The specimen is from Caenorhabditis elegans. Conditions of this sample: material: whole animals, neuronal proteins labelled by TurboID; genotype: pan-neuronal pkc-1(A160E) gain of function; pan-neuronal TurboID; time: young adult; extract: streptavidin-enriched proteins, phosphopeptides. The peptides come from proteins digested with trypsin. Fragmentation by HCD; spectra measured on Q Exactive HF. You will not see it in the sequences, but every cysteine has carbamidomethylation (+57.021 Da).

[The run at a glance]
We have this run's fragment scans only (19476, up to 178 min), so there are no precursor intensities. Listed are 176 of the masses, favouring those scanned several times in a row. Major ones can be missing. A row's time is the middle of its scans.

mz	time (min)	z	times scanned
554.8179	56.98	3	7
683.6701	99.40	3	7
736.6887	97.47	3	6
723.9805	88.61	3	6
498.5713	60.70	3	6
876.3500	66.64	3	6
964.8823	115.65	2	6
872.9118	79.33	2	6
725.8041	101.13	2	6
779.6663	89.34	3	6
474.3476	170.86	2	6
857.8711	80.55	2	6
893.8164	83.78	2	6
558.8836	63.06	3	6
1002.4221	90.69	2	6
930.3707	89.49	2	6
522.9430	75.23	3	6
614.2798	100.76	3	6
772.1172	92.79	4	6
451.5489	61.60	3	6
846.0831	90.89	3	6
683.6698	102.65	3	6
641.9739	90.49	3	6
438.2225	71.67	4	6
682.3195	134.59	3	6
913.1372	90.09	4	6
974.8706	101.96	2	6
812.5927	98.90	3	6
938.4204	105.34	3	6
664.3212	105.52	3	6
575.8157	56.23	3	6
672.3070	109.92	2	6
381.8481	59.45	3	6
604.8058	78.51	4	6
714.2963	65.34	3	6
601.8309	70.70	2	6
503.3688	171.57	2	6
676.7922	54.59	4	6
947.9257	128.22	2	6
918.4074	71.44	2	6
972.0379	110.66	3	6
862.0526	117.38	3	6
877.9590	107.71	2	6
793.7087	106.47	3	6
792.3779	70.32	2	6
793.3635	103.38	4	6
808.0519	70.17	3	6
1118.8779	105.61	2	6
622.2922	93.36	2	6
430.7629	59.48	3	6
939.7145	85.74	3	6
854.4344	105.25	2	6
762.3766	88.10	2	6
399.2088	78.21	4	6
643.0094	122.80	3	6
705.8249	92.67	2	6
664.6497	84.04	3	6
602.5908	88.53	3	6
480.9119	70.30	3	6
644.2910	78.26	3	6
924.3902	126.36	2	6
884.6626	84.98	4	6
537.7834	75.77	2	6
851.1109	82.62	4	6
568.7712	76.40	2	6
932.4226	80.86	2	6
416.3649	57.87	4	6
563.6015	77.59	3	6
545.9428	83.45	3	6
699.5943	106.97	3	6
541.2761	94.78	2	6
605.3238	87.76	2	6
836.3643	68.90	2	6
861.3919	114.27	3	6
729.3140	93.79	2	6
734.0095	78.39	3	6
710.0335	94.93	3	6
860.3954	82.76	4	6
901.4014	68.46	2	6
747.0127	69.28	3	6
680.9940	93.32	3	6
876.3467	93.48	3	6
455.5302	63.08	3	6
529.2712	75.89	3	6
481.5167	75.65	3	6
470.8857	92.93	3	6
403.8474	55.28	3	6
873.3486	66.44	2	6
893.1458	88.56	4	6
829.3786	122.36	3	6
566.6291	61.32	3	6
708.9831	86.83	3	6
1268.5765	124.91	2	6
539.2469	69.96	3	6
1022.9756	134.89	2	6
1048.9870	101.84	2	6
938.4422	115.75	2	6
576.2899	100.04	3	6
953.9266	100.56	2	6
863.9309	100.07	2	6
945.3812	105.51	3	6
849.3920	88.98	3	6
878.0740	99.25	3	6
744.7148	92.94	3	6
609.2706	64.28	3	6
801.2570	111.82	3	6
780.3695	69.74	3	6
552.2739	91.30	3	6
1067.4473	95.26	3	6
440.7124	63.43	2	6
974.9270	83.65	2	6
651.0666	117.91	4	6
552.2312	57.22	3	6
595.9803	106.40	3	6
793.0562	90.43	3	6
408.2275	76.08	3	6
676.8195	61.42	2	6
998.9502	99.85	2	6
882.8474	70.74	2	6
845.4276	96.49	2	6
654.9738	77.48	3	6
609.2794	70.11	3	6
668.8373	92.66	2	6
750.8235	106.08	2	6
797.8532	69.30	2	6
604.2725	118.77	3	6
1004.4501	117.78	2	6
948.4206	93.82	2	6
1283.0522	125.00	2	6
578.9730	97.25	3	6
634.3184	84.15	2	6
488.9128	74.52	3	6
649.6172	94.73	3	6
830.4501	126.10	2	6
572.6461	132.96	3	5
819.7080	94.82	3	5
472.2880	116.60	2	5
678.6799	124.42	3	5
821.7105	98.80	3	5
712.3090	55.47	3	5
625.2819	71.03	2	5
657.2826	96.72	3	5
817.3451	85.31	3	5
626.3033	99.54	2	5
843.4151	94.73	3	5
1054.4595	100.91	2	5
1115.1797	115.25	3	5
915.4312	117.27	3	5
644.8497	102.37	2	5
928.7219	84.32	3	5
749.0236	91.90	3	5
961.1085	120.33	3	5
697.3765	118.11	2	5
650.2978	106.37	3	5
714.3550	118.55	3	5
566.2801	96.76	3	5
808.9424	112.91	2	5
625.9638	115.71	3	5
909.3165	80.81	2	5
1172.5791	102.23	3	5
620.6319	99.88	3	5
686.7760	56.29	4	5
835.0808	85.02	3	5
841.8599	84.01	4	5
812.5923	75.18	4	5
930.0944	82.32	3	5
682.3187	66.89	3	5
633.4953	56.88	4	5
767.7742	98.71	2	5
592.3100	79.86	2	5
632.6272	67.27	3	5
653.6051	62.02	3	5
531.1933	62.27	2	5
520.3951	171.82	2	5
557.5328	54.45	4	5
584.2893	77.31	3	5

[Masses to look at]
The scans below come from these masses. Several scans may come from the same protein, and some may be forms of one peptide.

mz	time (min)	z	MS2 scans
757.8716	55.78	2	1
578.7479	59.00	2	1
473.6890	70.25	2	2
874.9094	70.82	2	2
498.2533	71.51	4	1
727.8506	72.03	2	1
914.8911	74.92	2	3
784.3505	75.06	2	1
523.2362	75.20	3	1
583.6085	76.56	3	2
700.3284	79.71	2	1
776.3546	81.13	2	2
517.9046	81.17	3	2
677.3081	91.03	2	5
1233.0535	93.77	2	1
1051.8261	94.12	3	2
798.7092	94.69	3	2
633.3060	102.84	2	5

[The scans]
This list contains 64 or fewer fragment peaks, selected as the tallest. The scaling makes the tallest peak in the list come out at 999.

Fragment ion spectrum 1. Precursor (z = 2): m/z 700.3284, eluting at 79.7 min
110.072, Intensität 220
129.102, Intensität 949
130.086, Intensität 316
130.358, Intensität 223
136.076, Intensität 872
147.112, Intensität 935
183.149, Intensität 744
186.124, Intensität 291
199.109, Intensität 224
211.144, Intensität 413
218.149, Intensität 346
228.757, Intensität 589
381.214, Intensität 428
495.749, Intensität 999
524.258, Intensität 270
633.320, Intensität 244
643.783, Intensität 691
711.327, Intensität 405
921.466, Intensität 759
Best match: LPTS[+79.9663]PINSEYAK [98%]
Protein: Transcription termination factor 2 (CELE_F54E12.2, G5EEW5)
Annotated peaks: 147.112 -> y(1); 218.149 -> y(2); 381.214 -> y(3); 711.327 -> y(6); 921.466 -> y(8); 643.783 -> y(11)++; 211.144 -> b(2); 129.102 -> y(1)-H2O; 130.086 -> y(1)-NH3; 495.749 -> y(9)-H3PO4++; 183.149 -> a(2); 199.109 -> int PT; 136.076 -> immonium Y

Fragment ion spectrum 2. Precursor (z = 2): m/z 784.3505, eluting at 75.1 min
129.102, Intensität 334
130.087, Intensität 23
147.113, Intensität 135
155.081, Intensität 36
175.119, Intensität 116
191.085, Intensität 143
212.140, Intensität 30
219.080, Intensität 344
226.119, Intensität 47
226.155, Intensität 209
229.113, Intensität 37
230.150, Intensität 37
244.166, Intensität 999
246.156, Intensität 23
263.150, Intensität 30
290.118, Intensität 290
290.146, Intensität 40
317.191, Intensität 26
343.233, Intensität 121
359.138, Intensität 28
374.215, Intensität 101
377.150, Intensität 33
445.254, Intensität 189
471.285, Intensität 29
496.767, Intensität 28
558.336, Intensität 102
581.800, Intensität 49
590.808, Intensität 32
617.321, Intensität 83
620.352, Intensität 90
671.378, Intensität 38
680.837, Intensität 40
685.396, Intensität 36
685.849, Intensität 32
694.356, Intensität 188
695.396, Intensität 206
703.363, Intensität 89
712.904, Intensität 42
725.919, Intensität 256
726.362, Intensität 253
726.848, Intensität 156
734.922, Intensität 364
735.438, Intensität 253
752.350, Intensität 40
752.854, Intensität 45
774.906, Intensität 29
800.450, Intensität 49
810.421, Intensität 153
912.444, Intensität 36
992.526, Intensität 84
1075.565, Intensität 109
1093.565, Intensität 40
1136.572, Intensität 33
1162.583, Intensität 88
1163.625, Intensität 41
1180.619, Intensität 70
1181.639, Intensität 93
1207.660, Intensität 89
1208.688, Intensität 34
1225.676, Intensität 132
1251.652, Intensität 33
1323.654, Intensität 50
Best match: M[+15.9949]AASTS[+79.9663]IDHLAGAAR [95%]
Protein: Uncharacterized protein F13E6.1 (F13E6.1, P55326)
Annotated peaks: 175.119 -> y(1); 246.156 -> y(2); 317.191 -> y(3); 374.215 -> y(4); 445.254 -> y(5); 558.336 -> y(6); 695.396 -> y(7); 810.421 -> y(8); 219.080 -> b(2); 290.118 -> b(3); 377.150 -> b(4); 992.526 -> y(10)-H3PO4; 496.767 -> y(10)-H3PO4++; 1093.565 -> y(11)-H3PO4; 590.808 -> y(12)-H3PO4++; 1251.652 -> y(13)-H3PO4; 155.081 -> b(2)-CH4SO; 226.119 -> b(3)-CH4SO; 359.138 -> b(4)-H2O; 191.085 -> a(2); 752.350 -> p-CH4SO++; 752.854 -> p-CH4SO++ 13C

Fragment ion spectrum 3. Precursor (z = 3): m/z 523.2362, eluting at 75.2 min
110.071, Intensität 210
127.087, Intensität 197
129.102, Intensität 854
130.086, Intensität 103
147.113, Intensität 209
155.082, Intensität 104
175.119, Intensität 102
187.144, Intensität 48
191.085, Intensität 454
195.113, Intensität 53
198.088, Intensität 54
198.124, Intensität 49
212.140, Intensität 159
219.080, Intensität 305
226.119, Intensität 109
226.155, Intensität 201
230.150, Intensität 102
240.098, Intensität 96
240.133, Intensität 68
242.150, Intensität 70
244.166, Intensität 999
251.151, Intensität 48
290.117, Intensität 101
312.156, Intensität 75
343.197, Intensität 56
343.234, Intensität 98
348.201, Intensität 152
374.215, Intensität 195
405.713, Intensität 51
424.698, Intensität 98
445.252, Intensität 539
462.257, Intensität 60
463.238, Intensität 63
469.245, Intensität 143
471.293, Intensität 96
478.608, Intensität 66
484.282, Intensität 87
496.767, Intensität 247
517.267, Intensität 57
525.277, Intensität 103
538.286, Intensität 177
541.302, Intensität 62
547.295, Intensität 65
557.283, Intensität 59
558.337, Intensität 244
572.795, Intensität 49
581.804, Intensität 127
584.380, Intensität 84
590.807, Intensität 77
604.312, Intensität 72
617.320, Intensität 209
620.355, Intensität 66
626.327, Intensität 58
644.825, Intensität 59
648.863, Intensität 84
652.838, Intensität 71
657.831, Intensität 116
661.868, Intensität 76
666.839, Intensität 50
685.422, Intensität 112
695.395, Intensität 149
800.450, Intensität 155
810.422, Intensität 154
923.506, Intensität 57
The same neutral mass as scan 2, in a different charge state and at about the same time. Shared peaks include scan 2's b(2), b(3), y(1), y(4), y(5), y(6), y(7) and y(8).
Best match: M[+15.9949]AASTS[+79.9663]IDHLAGAAR [90%]; alternatively M[+15.9949]AAST[+79.9663]SIDHLAGAAR [5%]
The site of the modification is ambiguous.
Protein: Uncharacterized protein F13E6.1 (F13E6.1, P55326)
Annotated peaks, taking the likeliest candidate: 175.119 -> y(1); 374.215 -> y(4); 445.252 -> y(5); 558.337 -> y(6); 695.395 -> y(7); 348.201 -> y(7)++; 810.422 -> y(8); 405.713 -> y(8)++; 923.506 -> y(9); 462.257 -> y(9)++; 219.080 -> b(2); 290.117 -> b(3); 496.767 -> y(10)-H3PO4++; 547.295 -> y(11)-H3PO4++; 590.807 -> y(12)-H3PO4++; 626.327 -> y(13)-H3PO4++; 155.082 -> b(2)-CH4SO; 226.119 -> b(3)-CH4SO; 191.085 -> a(2); 242.150 -> int LAG; 110.071 -> immonium H

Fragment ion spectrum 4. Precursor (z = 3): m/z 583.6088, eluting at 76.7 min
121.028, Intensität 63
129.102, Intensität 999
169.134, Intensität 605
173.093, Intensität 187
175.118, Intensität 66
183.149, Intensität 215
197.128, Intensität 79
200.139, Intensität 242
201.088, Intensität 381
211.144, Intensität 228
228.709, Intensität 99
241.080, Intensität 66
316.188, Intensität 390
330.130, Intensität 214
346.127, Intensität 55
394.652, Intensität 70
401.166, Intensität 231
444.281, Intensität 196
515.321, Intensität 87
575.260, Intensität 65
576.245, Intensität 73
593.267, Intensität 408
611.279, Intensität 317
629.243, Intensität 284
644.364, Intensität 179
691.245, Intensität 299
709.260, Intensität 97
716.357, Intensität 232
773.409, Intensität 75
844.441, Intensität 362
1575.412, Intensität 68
Best match: GPS[+79.9663]QTGTPVAEEAKPIS [40%]; alternatively GPSQT[+79.9663]GTPVAEEAKPIS [25%]; alternatively GPSQTGT[+79.9663]PVAEEAKPIS [20%]
The site of the modification is ambiguous.
Protein: Uncharacterized protein F13E6.1 (F13E6.1, P55326)
Annotated peaks, taking the likeliest candidate: 316.188 -> y(3); 444.281 -> y(4); 515.321 -> y(5); 644.364 -> y(6); 773.409 -> y(7); 844.441 -> y(8); 709.260 -> b(7); 611.279 -> b(7)-H3PO4; 691.245 -> b(7)-H2O; 330.130 -> int AEE; 401.166 -> int AEEA

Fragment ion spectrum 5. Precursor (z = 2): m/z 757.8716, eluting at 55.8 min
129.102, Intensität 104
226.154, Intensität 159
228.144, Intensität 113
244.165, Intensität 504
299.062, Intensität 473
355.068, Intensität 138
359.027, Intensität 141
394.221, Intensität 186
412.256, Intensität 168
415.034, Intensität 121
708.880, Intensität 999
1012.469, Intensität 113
Best match: RAPS[+79.9663]PKEDAAPAPK [90%]
Protein: Kinesin-like protein (KLP-7, Q8MYB5)
Annotated peaks: 244.165 -> y(2); 412.256 -> y(4); 228.144 -> b(2); 129.102 -> y(1)-H2O; 226.154 -> y(2)-H2O; 394.221 -> b(4)-H3PO4; 708.880 -> p-H3PO4++

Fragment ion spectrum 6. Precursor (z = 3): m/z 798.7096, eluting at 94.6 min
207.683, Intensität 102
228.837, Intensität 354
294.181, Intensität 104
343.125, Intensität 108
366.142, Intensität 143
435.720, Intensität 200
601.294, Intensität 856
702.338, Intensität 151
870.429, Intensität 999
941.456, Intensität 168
Best match: ALT[+79.9663]PIDTTSLASSDAPATPDQNK [50%]
Protein: Amphiphysin (amph-1, Q21004), if the peptide is right
Annotated peaks: 601.294 -> y(5); 702.338 -> y(6); 870.429 -> y(8); 435.720 -> y(8)++; 941.456 -> y(9); 366.142 -> b(3)

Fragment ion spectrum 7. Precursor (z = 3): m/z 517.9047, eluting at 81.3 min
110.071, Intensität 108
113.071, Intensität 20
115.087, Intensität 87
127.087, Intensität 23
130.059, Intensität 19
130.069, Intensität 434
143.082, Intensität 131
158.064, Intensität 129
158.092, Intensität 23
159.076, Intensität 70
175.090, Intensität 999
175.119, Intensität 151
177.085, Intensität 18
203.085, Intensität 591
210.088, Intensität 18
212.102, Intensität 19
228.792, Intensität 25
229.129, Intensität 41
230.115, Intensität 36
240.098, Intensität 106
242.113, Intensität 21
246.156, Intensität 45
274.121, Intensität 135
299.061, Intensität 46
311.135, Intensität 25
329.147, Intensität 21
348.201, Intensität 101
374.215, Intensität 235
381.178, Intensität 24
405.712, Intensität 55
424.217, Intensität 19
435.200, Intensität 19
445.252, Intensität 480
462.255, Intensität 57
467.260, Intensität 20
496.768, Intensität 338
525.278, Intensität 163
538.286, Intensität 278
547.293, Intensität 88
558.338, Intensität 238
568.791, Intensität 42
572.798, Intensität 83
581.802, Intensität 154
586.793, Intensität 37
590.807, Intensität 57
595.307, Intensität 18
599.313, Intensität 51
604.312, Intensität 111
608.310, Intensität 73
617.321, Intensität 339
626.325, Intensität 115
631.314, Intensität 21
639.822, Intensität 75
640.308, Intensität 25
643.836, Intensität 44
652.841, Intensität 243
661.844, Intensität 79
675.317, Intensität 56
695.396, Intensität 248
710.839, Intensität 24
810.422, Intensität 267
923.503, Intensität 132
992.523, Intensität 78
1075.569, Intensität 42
Against scan 2, this peptide measures about 15.99 Da lighter. Shared peaks include scan 2's y(1), y(2), y(4), y(5), y(6), y(7) and y(8). Shifted by that mass: scan 2's b(2) to 203.085, b(3) to 274.121.
Best match: MAASTS[+79.9663]IDHLAGAAR [95%]
Protein: Uncharacterized protein F13E6.1 (F13E6.1, P55326)
Annotated peaks: 175.119 -> y(1); 246.156 -> y(2); 374.215 -> y(4); 445.252 -> y(5); 558.338 -> y(6); 695.396 -> y(7); 348.201 -> y(7)++; 810.422 -> y(8); 405.712 -> y(8)++; 923.503 -> y(9); 462.255 -> y(9)++; 675.317 -> y(13)++; 710.839 -> y(14)++; 203.085 -> b(2); 274.121 -> b(3); 158.092 -> y(1)-NH3; 229.129 -> y(2)-NH3; 992.523 -> y(10)-H3PO4; 496.768 -> y(10)-H3PO4++; 547.293 -> y(11)-H3PO4++; 590.807 -> y(12)-H3PO4++; 626.325 -> y(13)-H3PO4++; 661.844 -> y(14)-H3PO4++; 640.308 -> b(14)-H3PO4++; 175.090 -> a(2); 115.087 -> int AA-CO; 143.082 -> int AA; 159.076 -> int AS; 212.102 -> int AAS-H2O; 230.115 -> int AAS; 110.071 -> immonium H

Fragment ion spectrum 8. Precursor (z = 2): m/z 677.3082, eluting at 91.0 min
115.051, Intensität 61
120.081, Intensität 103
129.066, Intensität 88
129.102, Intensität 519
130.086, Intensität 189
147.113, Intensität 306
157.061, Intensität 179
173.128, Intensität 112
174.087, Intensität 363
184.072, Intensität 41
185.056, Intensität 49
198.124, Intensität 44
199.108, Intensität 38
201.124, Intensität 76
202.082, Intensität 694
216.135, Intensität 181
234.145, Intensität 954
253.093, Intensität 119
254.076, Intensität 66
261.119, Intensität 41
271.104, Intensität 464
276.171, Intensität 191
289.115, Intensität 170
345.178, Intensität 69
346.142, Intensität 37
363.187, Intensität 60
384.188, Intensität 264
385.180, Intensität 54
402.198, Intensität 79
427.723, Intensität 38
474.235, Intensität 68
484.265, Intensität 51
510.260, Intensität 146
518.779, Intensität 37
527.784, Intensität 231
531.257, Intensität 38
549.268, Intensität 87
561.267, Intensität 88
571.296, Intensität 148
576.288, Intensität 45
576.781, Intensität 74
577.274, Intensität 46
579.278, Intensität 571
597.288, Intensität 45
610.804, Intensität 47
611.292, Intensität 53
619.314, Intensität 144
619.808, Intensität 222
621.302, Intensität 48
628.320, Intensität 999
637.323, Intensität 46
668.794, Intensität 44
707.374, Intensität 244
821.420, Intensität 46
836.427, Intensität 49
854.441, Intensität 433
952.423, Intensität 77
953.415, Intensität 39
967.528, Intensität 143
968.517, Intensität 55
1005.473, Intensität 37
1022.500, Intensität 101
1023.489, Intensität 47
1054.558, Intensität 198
Best match: NSSLFKS[+79.9663]FESK [99%]
Protein: Uncharacterized protein F13E6.1 (F13E6.1, P55326)
Annotated peaks: 147.113 -> y(1); 234.145 -> y(2); 363.187 -> y(3); 510.260 -> y(4); 952.423 -> y(7); 202.082 -> b(2); 289.115 -> b(3); 402.198 -> b(4); 549.268 -> b(5); 129.102 -> y(1)-H2O; 130.086 -> y(1)-NH3; 216.135 -> y(2)-H2O; 345.178 -> y(3)-H2O; 579.278 -> y(5)-H3PO4; 707.374 -> y(6)-H3PO4; 854.441 -> y(7)-H3PO4; 427.723 -> y(7)-H3PO4++; 967.528 -> y(8)-H3PO4; 484.265 -> y(8)-H3PO4++; 1054.558 -> y(9)-H3PO4; 527.784 -> y(9)-H3PO4++; 571.296 -> y(10)-H3PO4++; 184.072 -> b(2)-H2O; 185.056 -> b(2)-NH3; 271.104 -> b(3)-H2O; 384.188 -> b(4)-H2O; 531.257 -> b(5)-H2O; 1022.500 -> b(9)-H3PO4; 174.087 -> a(2); 261.119 -> a(3); 628.320 -> p-H3PO4++; 668.794 -> p-NH3++; 173.128 -> int SL-CO; 201.124 -> int SL; 276.171 -> int FK; 120.081 -> immonium F

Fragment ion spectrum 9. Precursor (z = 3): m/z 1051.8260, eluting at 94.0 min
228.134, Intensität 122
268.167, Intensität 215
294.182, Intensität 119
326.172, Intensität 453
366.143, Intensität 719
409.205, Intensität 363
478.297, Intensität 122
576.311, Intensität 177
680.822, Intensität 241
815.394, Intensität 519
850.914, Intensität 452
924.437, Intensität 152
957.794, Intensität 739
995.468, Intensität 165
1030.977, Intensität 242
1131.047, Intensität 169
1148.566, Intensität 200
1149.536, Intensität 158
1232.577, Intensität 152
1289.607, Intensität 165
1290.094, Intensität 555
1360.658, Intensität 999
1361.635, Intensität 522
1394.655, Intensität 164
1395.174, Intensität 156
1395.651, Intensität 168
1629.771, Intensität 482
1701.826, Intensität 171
Best match: ALT[+79.9663]PIDTTSLASSDAPATPDQNKSDNSSLR [90%]
Protein: Amphiphysin (amph-1, Q21004)
Annotated peaks: 576.311 -> y(5); 1148.566 -> y(10); 1360.658 -> y(12); 680.822 -> y(12)++; 1629.771 -> y(15); 815.394 -> y(15)++; 850.914 -> y(16)++; 995.468 -> y(19)++; 1030.977 -> y(20)++; 1131.047 -> y(22)++; 1394.655 -> y(27)++; 366.143 -> b(3); 1289.607 -> b(25)++; 268.167 -> b(3)-H3PO4; 478.297 -> b(5)-H3PO4; 326.172 -> int PID

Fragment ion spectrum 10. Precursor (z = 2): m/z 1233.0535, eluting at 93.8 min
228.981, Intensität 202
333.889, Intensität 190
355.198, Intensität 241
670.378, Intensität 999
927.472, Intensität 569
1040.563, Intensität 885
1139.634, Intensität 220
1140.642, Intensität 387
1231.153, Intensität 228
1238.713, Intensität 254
Best match: ELQGS[+79.9663]DSDEDAVVIEQPTVEPK [30%]; alternatively ELQGSDS[+79.9663]DEDAVVIEQPTVEPK [30%]
The site of the modification is ambiguous.
Protein: Uncharacterized protein F13E6.1 (F13E6.1, P55326), if the peptide is right
Annotated peaks, taking the likeliest candidate: 670.378 -> y(6); 927.472 -> y(8); 1040.563 -> y(9); 1139.634 -> y(10); 355.198 -> y(3)-H2O

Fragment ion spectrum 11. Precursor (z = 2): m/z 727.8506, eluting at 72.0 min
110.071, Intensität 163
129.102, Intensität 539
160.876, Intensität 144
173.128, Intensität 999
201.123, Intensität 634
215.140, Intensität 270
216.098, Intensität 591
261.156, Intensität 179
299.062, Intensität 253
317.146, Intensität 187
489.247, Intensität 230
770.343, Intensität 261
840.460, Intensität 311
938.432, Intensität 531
Best match: TVTNTPAPYS[+79.9663]PVK [80%]
Protein: non-specific serine/threonine protein kinase (vps-15, Q23669), if the peptide is right
Annotated peaks: 770.343 -> y(6); 938.432 -> y(8); 201.123 -> b(2); 129.102 -> y(1)-H2O; 840.460 -> y(8)-H3PO4; 173.128 -> a(2); 216.098 -> int TN; 317.146 -> int TNT

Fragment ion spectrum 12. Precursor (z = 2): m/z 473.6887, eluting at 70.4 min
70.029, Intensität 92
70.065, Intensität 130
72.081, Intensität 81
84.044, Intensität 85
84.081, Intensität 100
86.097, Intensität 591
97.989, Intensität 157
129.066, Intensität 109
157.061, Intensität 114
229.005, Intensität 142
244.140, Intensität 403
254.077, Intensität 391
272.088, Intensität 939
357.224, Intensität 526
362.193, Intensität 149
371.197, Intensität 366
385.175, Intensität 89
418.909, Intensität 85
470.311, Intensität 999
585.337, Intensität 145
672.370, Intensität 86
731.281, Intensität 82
Best match: QSKS[+79.9663]CEK [35%]
Protein: Amphiphysin (amph-1, Q21004), if the peptide is right
Annotated peaks: 731.281 -> y(5); 84.044 -> immonium E-H2O; 84.081 -> immonium K-NH3

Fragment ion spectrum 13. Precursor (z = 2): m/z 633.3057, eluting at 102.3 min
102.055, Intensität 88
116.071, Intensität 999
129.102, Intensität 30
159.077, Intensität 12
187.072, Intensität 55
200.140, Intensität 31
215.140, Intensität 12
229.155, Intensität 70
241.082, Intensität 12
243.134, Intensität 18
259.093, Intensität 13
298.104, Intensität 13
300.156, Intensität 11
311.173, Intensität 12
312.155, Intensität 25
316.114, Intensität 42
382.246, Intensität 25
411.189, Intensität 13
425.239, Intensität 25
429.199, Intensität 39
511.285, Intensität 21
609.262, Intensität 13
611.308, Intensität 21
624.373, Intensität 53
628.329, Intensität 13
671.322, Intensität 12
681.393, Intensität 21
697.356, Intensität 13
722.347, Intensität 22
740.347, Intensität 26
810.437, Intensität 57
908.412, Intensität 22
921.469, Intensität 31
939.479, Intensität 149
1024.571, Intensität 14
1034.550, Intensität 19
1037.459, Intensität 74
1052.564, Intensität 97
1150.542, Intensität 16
Best match: AKS[+79.9663]IELGEELP [99%]
Protein: Heavy metal tolerance factor 1 (hmt-1, G5EFD4)
Annotated peaks: 116.071 -> y(1); 229.155 -> y(2); 200.140 -> b(2); 609.262 -> b(5); 722.347 -> b(6); 908.412 -> b(8); 1037.459 -> b(9); 1150.542 -> b(10); 382.246 -> b(4)-H3PO4; 511.285 -> b(5)-H3PO4; 624.373 -> b(6)-H3PO4; 681.393 -> b(7)-H3PO4; 810.437 -> b(8)-H3PO4; 939.479 -> b(9)-H3PO4; 1052.564 -> b(10)-H3PO4; 159.077 -> int GE-CO; 187.072 -> int GE; 215.140 -> int IE-CO; 241.082 -> int EE-H2O; 243.134 -> int IE; 259.093 -> int EE; 298.104 -> int GEE-H2O; 300.156 -> int ELG; 316.114 -> int GEE; 429.199 -> int ELGE; 102.055 -> immonium E

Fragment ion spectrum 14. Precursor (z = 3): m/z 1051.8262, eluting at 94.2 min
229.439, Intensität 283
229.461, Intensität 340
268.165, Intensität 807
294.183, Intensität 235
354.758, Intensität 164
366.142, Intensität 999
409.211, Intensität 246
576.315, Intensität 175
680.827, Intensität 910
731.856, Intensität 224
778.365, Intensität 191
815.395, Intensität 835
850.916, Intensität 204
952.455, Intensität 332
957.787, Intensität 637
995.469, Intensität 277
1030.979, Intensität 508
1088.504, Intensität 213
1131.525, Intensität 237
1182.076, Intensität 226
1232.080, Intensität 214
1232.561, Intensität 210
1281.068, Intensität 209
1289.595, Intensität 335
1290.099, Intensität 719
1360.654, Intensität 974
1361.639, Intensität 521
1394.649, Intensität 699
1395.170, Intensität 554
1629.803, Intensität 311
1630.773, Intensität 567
Same precursor as scan 9 and at about the same time. The peaks in common include scan 9's y(12), y(12)++, y(15), y(15)++, y(16)++, y(19)++, y(20)++ and y(27)++.
Best match: ALT[+79.9663]PIDTTSLASSDAPATPDQNKSDNSSLR [90%]
Protein: Amphiphysin (amph-1, Q21004)
Annotated peaks: 576.315 -> y(5); 778.365 -> y(7); 1360.654 -> y(12); 680.827 -> y(12)++; 1629.803 -> y(15); 815.395 -> y(15)++; 850.916 -> y(16)++; 995.469 -> y(19)++; 1030.979 -> y(20)++; 1394.649 -> y(27)++; 366.142 -> b(3); 1232.080 -> b(24)++; 1289.595 -> b(25)++; 1131.525 -> y(10)-NH3; 268.165 -> b(3)-H3PO4; 1281.068 -> b(25)-NH3++; 1290.099 -> b(25)++ 13C

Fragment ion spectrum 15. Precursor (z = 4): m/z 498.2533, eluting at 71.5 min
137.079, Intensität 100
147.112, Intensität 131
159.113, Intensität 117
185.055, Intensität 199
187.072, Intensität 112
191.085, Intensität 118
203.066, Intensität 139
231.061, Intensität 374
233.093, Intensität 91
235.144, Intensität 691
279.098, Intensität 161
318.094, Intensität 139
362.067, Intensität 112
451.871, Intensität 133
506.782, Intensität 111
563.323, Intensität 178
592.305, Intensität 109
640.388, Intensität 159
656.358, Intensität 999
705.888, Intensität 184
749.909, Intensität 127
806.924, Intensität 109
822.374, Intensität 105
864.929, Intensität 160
Best match: VYDDSVGEIKEDHLSRK [90%]
Protein: Acetyl-CoA carboxylase (pod-2, H2L0M0)
Annotated peaks: 147.112 -> y(1); 640.388 -> y(5); 506.782 -> y(8)++; 563.323 -> y(9)++; 656.358 -> y(11)++; 705.888 -> y(12)++; 806.924 -> y(14)++; 235.144 -> a(2); 185.055 -> int DS-H2O; 187.072 -> int GE; 203.066 -> int DS; 231.061 -> int DD; 279.098 -> int YD; 318.094 -> int DDS

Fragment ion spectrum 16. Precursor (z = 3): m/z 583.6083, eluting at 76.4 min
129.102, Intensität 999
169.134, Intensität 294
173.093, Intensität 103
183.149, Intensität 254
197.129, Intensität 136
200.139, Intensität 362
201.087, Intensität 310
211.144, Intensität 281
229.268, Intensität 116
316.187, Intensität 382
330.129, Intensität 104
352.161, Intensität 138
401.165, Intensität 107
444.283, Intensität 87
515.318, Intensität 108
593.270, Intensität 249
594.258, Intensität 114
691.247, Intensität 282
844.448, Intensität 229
Best match: GPS[+79.9663]QTGTPVAEEAKPIS [50%]; alternatively GPSQTGT[+79.9663]PVAEEAKPIS [30%]; alternatively GPSQT[+79.9663]GTPVAEEAKPIS [10%]
The site of the modification is ambiguous.
Protein: Uncharacterized protein F13E6.1 (F13E6.1, P55326)
Annotated peaks, taking the likeliest candidate: 316.187 -> y(3); 444.283 -> y(4); 515.318 -> y(5); 844.448 -> y(8); 352.161 -> b(4)-H3PO4; 691.247 -> b(7)-H2O; 330.129 -> int AEE; 401.165 -> int AEEA

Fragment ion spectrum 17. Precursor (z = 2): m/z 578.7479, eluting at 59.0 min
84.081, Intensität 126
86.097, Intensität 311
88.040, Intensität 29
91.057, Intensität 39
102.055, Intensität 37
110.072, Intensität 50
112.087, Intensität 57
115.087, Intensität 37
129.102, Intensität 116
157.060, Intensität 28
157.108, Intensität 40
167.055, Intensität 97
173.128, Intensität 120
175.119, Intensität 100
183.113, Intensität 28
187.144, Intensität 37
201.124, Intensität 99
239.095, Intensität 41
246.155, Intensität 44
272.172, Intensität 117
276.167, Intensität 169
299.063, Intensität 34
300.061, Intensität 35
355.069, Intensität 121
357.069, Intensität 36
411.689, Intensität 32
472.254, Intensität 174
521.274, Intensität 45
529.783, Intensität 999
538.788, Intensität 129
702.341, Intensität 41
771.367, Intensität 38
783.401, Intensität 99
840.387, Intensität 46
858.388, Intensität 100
Best match: LSSS[+79.9663]TEPEAR [65%]; alternatively LSS[+79.9663]STEPEAR [30%]
The site of the modification is ambiguous.
Protein: Acetyl-CoA carboxylase (pod-2, H2L0M0)
Annotated peaks, taking the likeliest candidate: 175.119 -> y(1); 246.155 -> y(2); 472.254 -> y(4); 702.341 -> y(6); 201.124 -> b(2); 157.108 -> y(1)-H2O; 771.367 -> y(7)-H3PO4; 858.388 -> y(8)-H3PO4; 183.113 -> b(2)-H2O; 173.128 -> a(2); 86.097 -> immonium L/I; 102.055 -> immonium E; 112.087 -> immonium R-NH3

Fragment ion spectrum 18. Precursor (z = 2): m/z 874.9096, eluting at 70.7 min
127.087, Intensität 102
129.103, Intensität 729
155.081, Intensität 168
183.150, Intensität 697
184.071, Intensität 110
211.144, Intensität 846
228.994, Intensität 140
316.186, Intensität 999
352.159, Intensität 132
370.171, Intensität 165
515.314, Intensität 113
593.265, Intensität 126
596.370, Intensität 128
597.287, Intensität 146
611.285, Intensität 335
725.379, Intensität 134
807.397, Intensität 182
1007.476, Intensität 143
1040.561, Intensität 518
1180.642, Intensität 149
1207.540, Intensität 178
Best match: GPSQT[+79.9663]GTPVAEEAKPIS [50%]; alternatively GPSQTGT[+79.9663]PVAEEAKPIS [35%]; alternatively GPS[+79.9663]QTGTPVAEEAKPIS [10%]
The site of the modification is ambiguous.
Protein: Uncharacterized protein F13E6.1 (F13E6.1, P55326)
Annotated peaks, taking the likeliest candidate: 316.186 -> y(3); 515.314 -> y(5); 1040.561 -> y(10); 155.081 -> b(2); 370.171 -> b(4); 352.159 -> b(4)-H2O; 807.397 -> b(9)-H3PO4; 1007.476 -> b(11)-H3PO4; 127.087 -> a(2); 183.150 -> int PI-CO; 211.144 -> int PI; 597.287 -> int PVAEEA

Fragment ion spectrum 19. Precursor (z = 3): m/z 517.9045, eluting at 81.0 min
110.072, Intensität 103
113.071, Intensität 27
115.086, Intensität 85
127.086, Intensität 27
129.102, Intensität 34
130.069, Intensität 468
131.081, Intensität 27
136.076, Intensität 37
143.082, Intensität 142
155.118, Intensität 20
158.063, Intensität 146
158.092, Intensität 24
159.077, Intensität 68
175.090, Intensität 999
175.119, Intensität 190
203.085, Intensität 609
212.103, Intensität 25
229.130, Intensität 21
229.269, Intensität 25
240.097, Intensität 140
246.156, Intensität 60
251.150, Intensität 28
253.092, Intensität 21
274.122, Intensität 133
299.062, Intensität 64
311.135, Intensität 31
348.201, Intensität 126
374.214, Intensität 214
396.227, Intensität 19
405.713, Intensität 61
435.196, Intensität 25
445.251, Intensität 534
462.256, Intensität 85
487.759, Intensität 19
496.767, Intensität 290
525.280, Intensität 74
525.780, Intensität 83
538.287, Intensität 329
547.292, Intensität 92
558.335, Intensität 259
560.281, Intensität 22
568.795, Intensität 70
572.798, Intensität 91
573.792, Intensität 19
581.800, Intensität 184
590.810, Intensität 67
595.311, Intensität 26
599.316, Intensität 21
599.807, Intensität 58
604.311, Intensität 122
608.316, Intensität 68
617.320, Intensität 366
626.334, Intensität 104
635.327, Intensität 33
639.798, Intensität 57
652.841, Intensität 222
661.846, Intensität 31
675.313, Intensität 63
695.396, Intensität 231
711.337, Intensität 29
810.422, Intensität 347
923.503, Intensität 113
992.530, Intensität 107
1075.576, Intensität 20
Same precursor as scan 7 and at about the same time. The peaks in common include scan 7's y(6), y(7), y(7)++, y(8), y(8)++, y(9), y(9)++ and y(13)++.
Best match: MAASTS[+79.9663]IDHLAGAAR [98%]
Protein: Uncharacterized protein F13E6.1 (F13E6.1, P55326)
Annotated peaks: 175.119 -> y(1); 246.156 -> y(2); 374.214 -> y(4); 445.251 -> y(5); 558.335 -> y(6); 695.396 -> y(7); 348.201 -> y(7)++; 810.422 -> y(8); 405.713 -> y(8)++; 923.503 -> y(9); 462.256 -> y(9)++; 639.798 -> y(12)++; 675.313 -> y(13)++; 203.085 -> b(2); 274.122 -> b(3); 158.092 -> y(1)-NH3; 229.130 -> y(2)-NH3; 992.530 -> y(10)-H3PO4; 496.767 -> y(10)-H3PO4++; 547.292 -> y(11)-H3PO4++; 590.810 -> y(12)-H3PO4++; 661.846 -> y(14)-H3PO4++; 175.090 -> a(2); 115.086 -> int AA-CO; 131.081 -> int AS-CO; 143.082 -> int AA; 159.077 -> int AS; 251.150 -> int HL; 253.092 -> int DH; 110.072 -> immonium H

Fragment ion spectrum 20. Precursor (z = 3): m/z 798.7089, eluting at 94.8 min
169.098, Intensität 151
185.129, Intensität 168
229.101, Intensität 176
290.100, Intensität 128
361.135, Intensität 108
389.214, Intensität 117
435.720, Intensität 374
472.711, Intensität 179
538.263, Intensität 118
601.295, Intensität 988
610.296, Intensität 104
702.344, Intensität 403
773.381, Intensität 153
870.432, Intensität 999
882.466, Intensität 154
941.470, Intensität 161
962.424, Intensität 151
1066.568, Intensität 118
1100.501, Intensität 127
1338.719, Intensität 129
Compared with scan 9, the neutral mass is about 759.35 Da lighter. Shifted by that mass, divided by the ion's charge: scan 9's y(10) to 389.214 (y(3) here), y(12) to 601.295 (y(5) here), y(15) to 870.432 (y(8) here), y(15)++ to 435.720 (y(8)++ here).
Best match: ALT[+79.9663]PIDTTSLASSDAPATPDQNK [55%]; alternatively ALTPIDT[+79.9663]TSLASSDAPATPDQNK [10%]; alternatively ALTPIDTTS[+79.9663]LASSDAPATPDQNK [10%]; alternatively ALTPIDTT[+79.9663]SLASSDAPATPDQNK [5%]
The site of the modification is ambiguous.
Protein: Amphiphysin (amph-1, Q21004)
Annotated peaks, taking the likeliest candidate: 389.214 -> y(3); 601.295 -> y(5); 702.344 -> y(6); 773.381 -> y(7); 870.432 -> y(8); 435.720 -> y(8)++; 941.470 -> y(9); 185.129 -> b(2); 882.466 -> b(9)-H3PO4; 962.424 -> b(9)-H2O; 169.098 -> int AP; 290.100 -> int SSD; 361.135 -> int ASSD

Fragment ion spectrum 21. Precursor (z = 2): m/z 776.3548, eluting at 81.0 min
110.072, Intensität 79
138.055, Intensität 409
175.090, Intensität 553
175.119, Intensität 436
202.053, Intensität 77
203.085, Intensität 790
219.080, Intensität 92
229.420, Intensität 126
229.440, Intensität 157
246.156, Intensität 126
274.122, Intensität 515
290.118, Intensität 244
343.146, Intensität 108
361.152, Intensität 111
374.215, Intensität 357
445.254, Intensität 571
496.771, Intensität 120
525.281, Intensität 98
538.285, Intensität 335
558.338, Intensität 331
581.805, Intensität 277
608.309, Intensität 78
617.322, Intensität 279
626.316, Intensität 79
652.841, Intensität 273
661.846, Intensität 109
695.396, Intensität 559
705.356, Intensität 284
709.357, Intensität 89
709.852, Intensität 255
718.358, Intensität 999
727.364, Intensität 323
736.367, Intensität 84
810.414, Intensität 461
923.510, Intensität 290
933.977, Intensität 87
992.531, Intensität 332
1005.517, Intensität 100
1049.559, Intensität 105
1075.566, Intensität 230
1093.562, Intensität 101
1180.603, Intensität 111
Same neutral mass as scan 7, at another charge and at about the same time. The peaks in common include scan 7's y(1), y(2), y(4), y(5), y(6), y(7), y(8) and y(9).
Best match: MAASTS[+79.9663]IDHLAGAAR [98%]
Protein: Uncharacterized protein F13E6.1 (F13E6.1, P55326)
Annotated peaks: 175.119 -> y(1); 246.156 -> y(2); 374.215 -> y(4); 445.254 -> y(5); 558.338 -> y(6); 695.396 -> y(7); 810.414 -> y(8); 923.510 -> y(9); 203.085 -> b(2); 274.122 -> b(3); 361.152 -> b(4); 992.531 -> y(10)-H3PO4; 496.771 -> y(10)-H3PO4++; 1093.562 -> y(11)-H3PO4; 1180.603 -> y(12)-H3PO4; 661.846 -> y(14)-H3PO4++; 343.146 -> b(4)-H2O; 175.090 -> a(2); 727.364 -> p-H3PO4++; 110.072 -> immonium H

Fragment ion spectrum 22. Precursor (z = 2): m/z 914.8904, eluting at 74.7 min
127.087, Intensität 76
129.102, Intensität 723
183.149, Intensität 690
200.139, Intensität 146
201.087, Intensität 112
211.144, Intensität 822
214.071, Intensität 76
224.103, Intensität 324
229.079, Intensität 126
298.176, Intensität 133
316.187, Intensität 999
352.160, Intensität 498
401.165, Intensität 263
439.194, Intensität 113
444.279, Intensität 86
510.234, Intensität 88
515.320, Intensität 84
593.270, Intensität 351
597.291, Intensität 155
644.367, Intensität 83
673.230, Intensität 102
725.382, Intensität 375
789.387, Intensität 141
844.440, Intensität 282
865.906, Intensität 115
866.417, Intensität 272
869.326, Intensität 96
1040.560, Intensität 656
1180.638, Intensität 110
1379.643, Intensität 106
Best match: GPS[+79.9663]QTGT[+79.9663]PVAEEAKPIS [85%]; alternatively GPS[+79.9663]QT[+79.9663]GTPVAEEAKPIS [10%]; alternatively GPSQT[+79.9663]GT[+79.9663]PVAEEAKPIS [5%]
The site of the modification is ambiguous.
Protein: Uncharacterized protein F13E6.1 (F13E6.1, P55326)
Annotated peaks, taking the likeliest candidate: 316.187 -> y(3); 444.279 -> y(4); 515.320 -> y(5); 644.367 -> y(6); 844.440 -> y(8); 1040.560 -> y(10); 1379.643 -> y(13); 298.176 -> y(3)-H2O; 1180.638 -> y(12)-H3PO4; 224.103 -> b(3)-H3PO4; 352.160 -> b(4)-H3PO4; 510.234 -> b(6)-H3PO4; 127.087 -> a(2); 865.906 -> p-H3PO4++; 183.149 -> int PI-CO; 200.139 -> int AK; 201.087 -> int AE; 211.144 -> int PI; 401.165 -> int AEEA; 597.291 -> int PVAEEA

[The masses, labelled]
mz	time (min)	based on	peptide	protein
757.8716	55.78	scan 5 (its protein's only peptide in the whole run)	RAPS[+79.9663]PKEDAAPAPK	KLP-7 (rests on one peptide)
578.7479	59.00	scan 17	LSSS[+79.9663]TEPEAR (site uncertain)	pod-2
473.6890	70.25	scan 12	QSKS[+79.9663]CEK (only a guess)	amph-1, if the peptide is right
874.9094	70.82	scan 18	GPSQT[+79.9663]GTPVAEEAKPIS (site uncertain)	F13E6.1
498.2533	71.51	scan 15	VYDDSVGEIKEDHLSRK	pod-2
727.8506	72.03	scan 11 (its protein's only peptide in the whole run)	TVTNTPAPYS[+79.9663]PVK (uncertain)	vps-15, if the peptide is right (rests on one peptide)
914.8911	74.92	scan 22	GPS[+79.9663]QTGT[+79.9663]PVAEEAKPIS (site uncertain)	F13E6.1
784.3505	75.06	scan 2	M[+15.9949]AASTS[+79.9663]IDHLAGAAR	F13E6.1
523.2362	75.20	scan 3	M[+15.9949]AASTS[+79.9663]IDHLAGAAR (site uncertain)	F13E6.1
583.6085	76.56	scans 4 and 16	GPS[+79.9663]QTGTPVAEEAKPIS (site uncertain)	F13E6.1
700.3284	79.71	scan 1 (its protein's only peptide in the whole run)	LPTS[+79.9663]PINSEYAK	Transcription termination factor 2 (G5EEW5) (rests on one peptide)
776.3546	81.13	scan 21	MAASTS[+79.9663]IDHLAGAAR	F13E6.1
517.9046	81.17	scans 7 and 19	MAASTS[+79.9663]IDHLAGAAR	F13E6.1
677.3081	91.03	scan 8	NSSLFKS[+79.9663]FESK	F13E6.1
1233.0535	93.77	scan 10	ELQGS[+79.9663]DSDEDAVVIEQPTVEPK (only a guess)	F13E6.1, if the peptide is right
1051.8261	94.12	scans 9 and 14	ALT[+79.9663]PIDTTSLASSDAPATPDQNKSDNSSLR	amph-1
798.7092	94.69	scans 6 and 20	ALT[+79.9663]PIDTTSLASSDAPATPDQNK (site uncertain)	amph-1
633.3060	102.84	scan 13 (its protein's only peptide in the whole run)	AKS[+79.9663]IELGEELP	hmt-1 (rests on one peptide)

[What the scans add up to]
- Scans 2, 3, 4, 7, 8, 16, 18, 19, 21 and 22: 3 peptides of Uncharacterized protein F13E6.1 (F13E6.1, P55326). These scans cover residues 144-154 and 164-195 of its 195 residues. Scan 10 may belong here too.
- Scans 9, 14 and 20: 2 peptides of Amphiphysin (amph-1, Q21004). These scans cover residues 247-276 of its 461 residues. Scans 6 and 12 may belong here too.
- Scans 15 and 17: 2 peptides of Acetyl-CoA carboxylase (pod-2, H2L0M0). These scans cover residues 959-975 and 2011-2020 of its 2165 residues.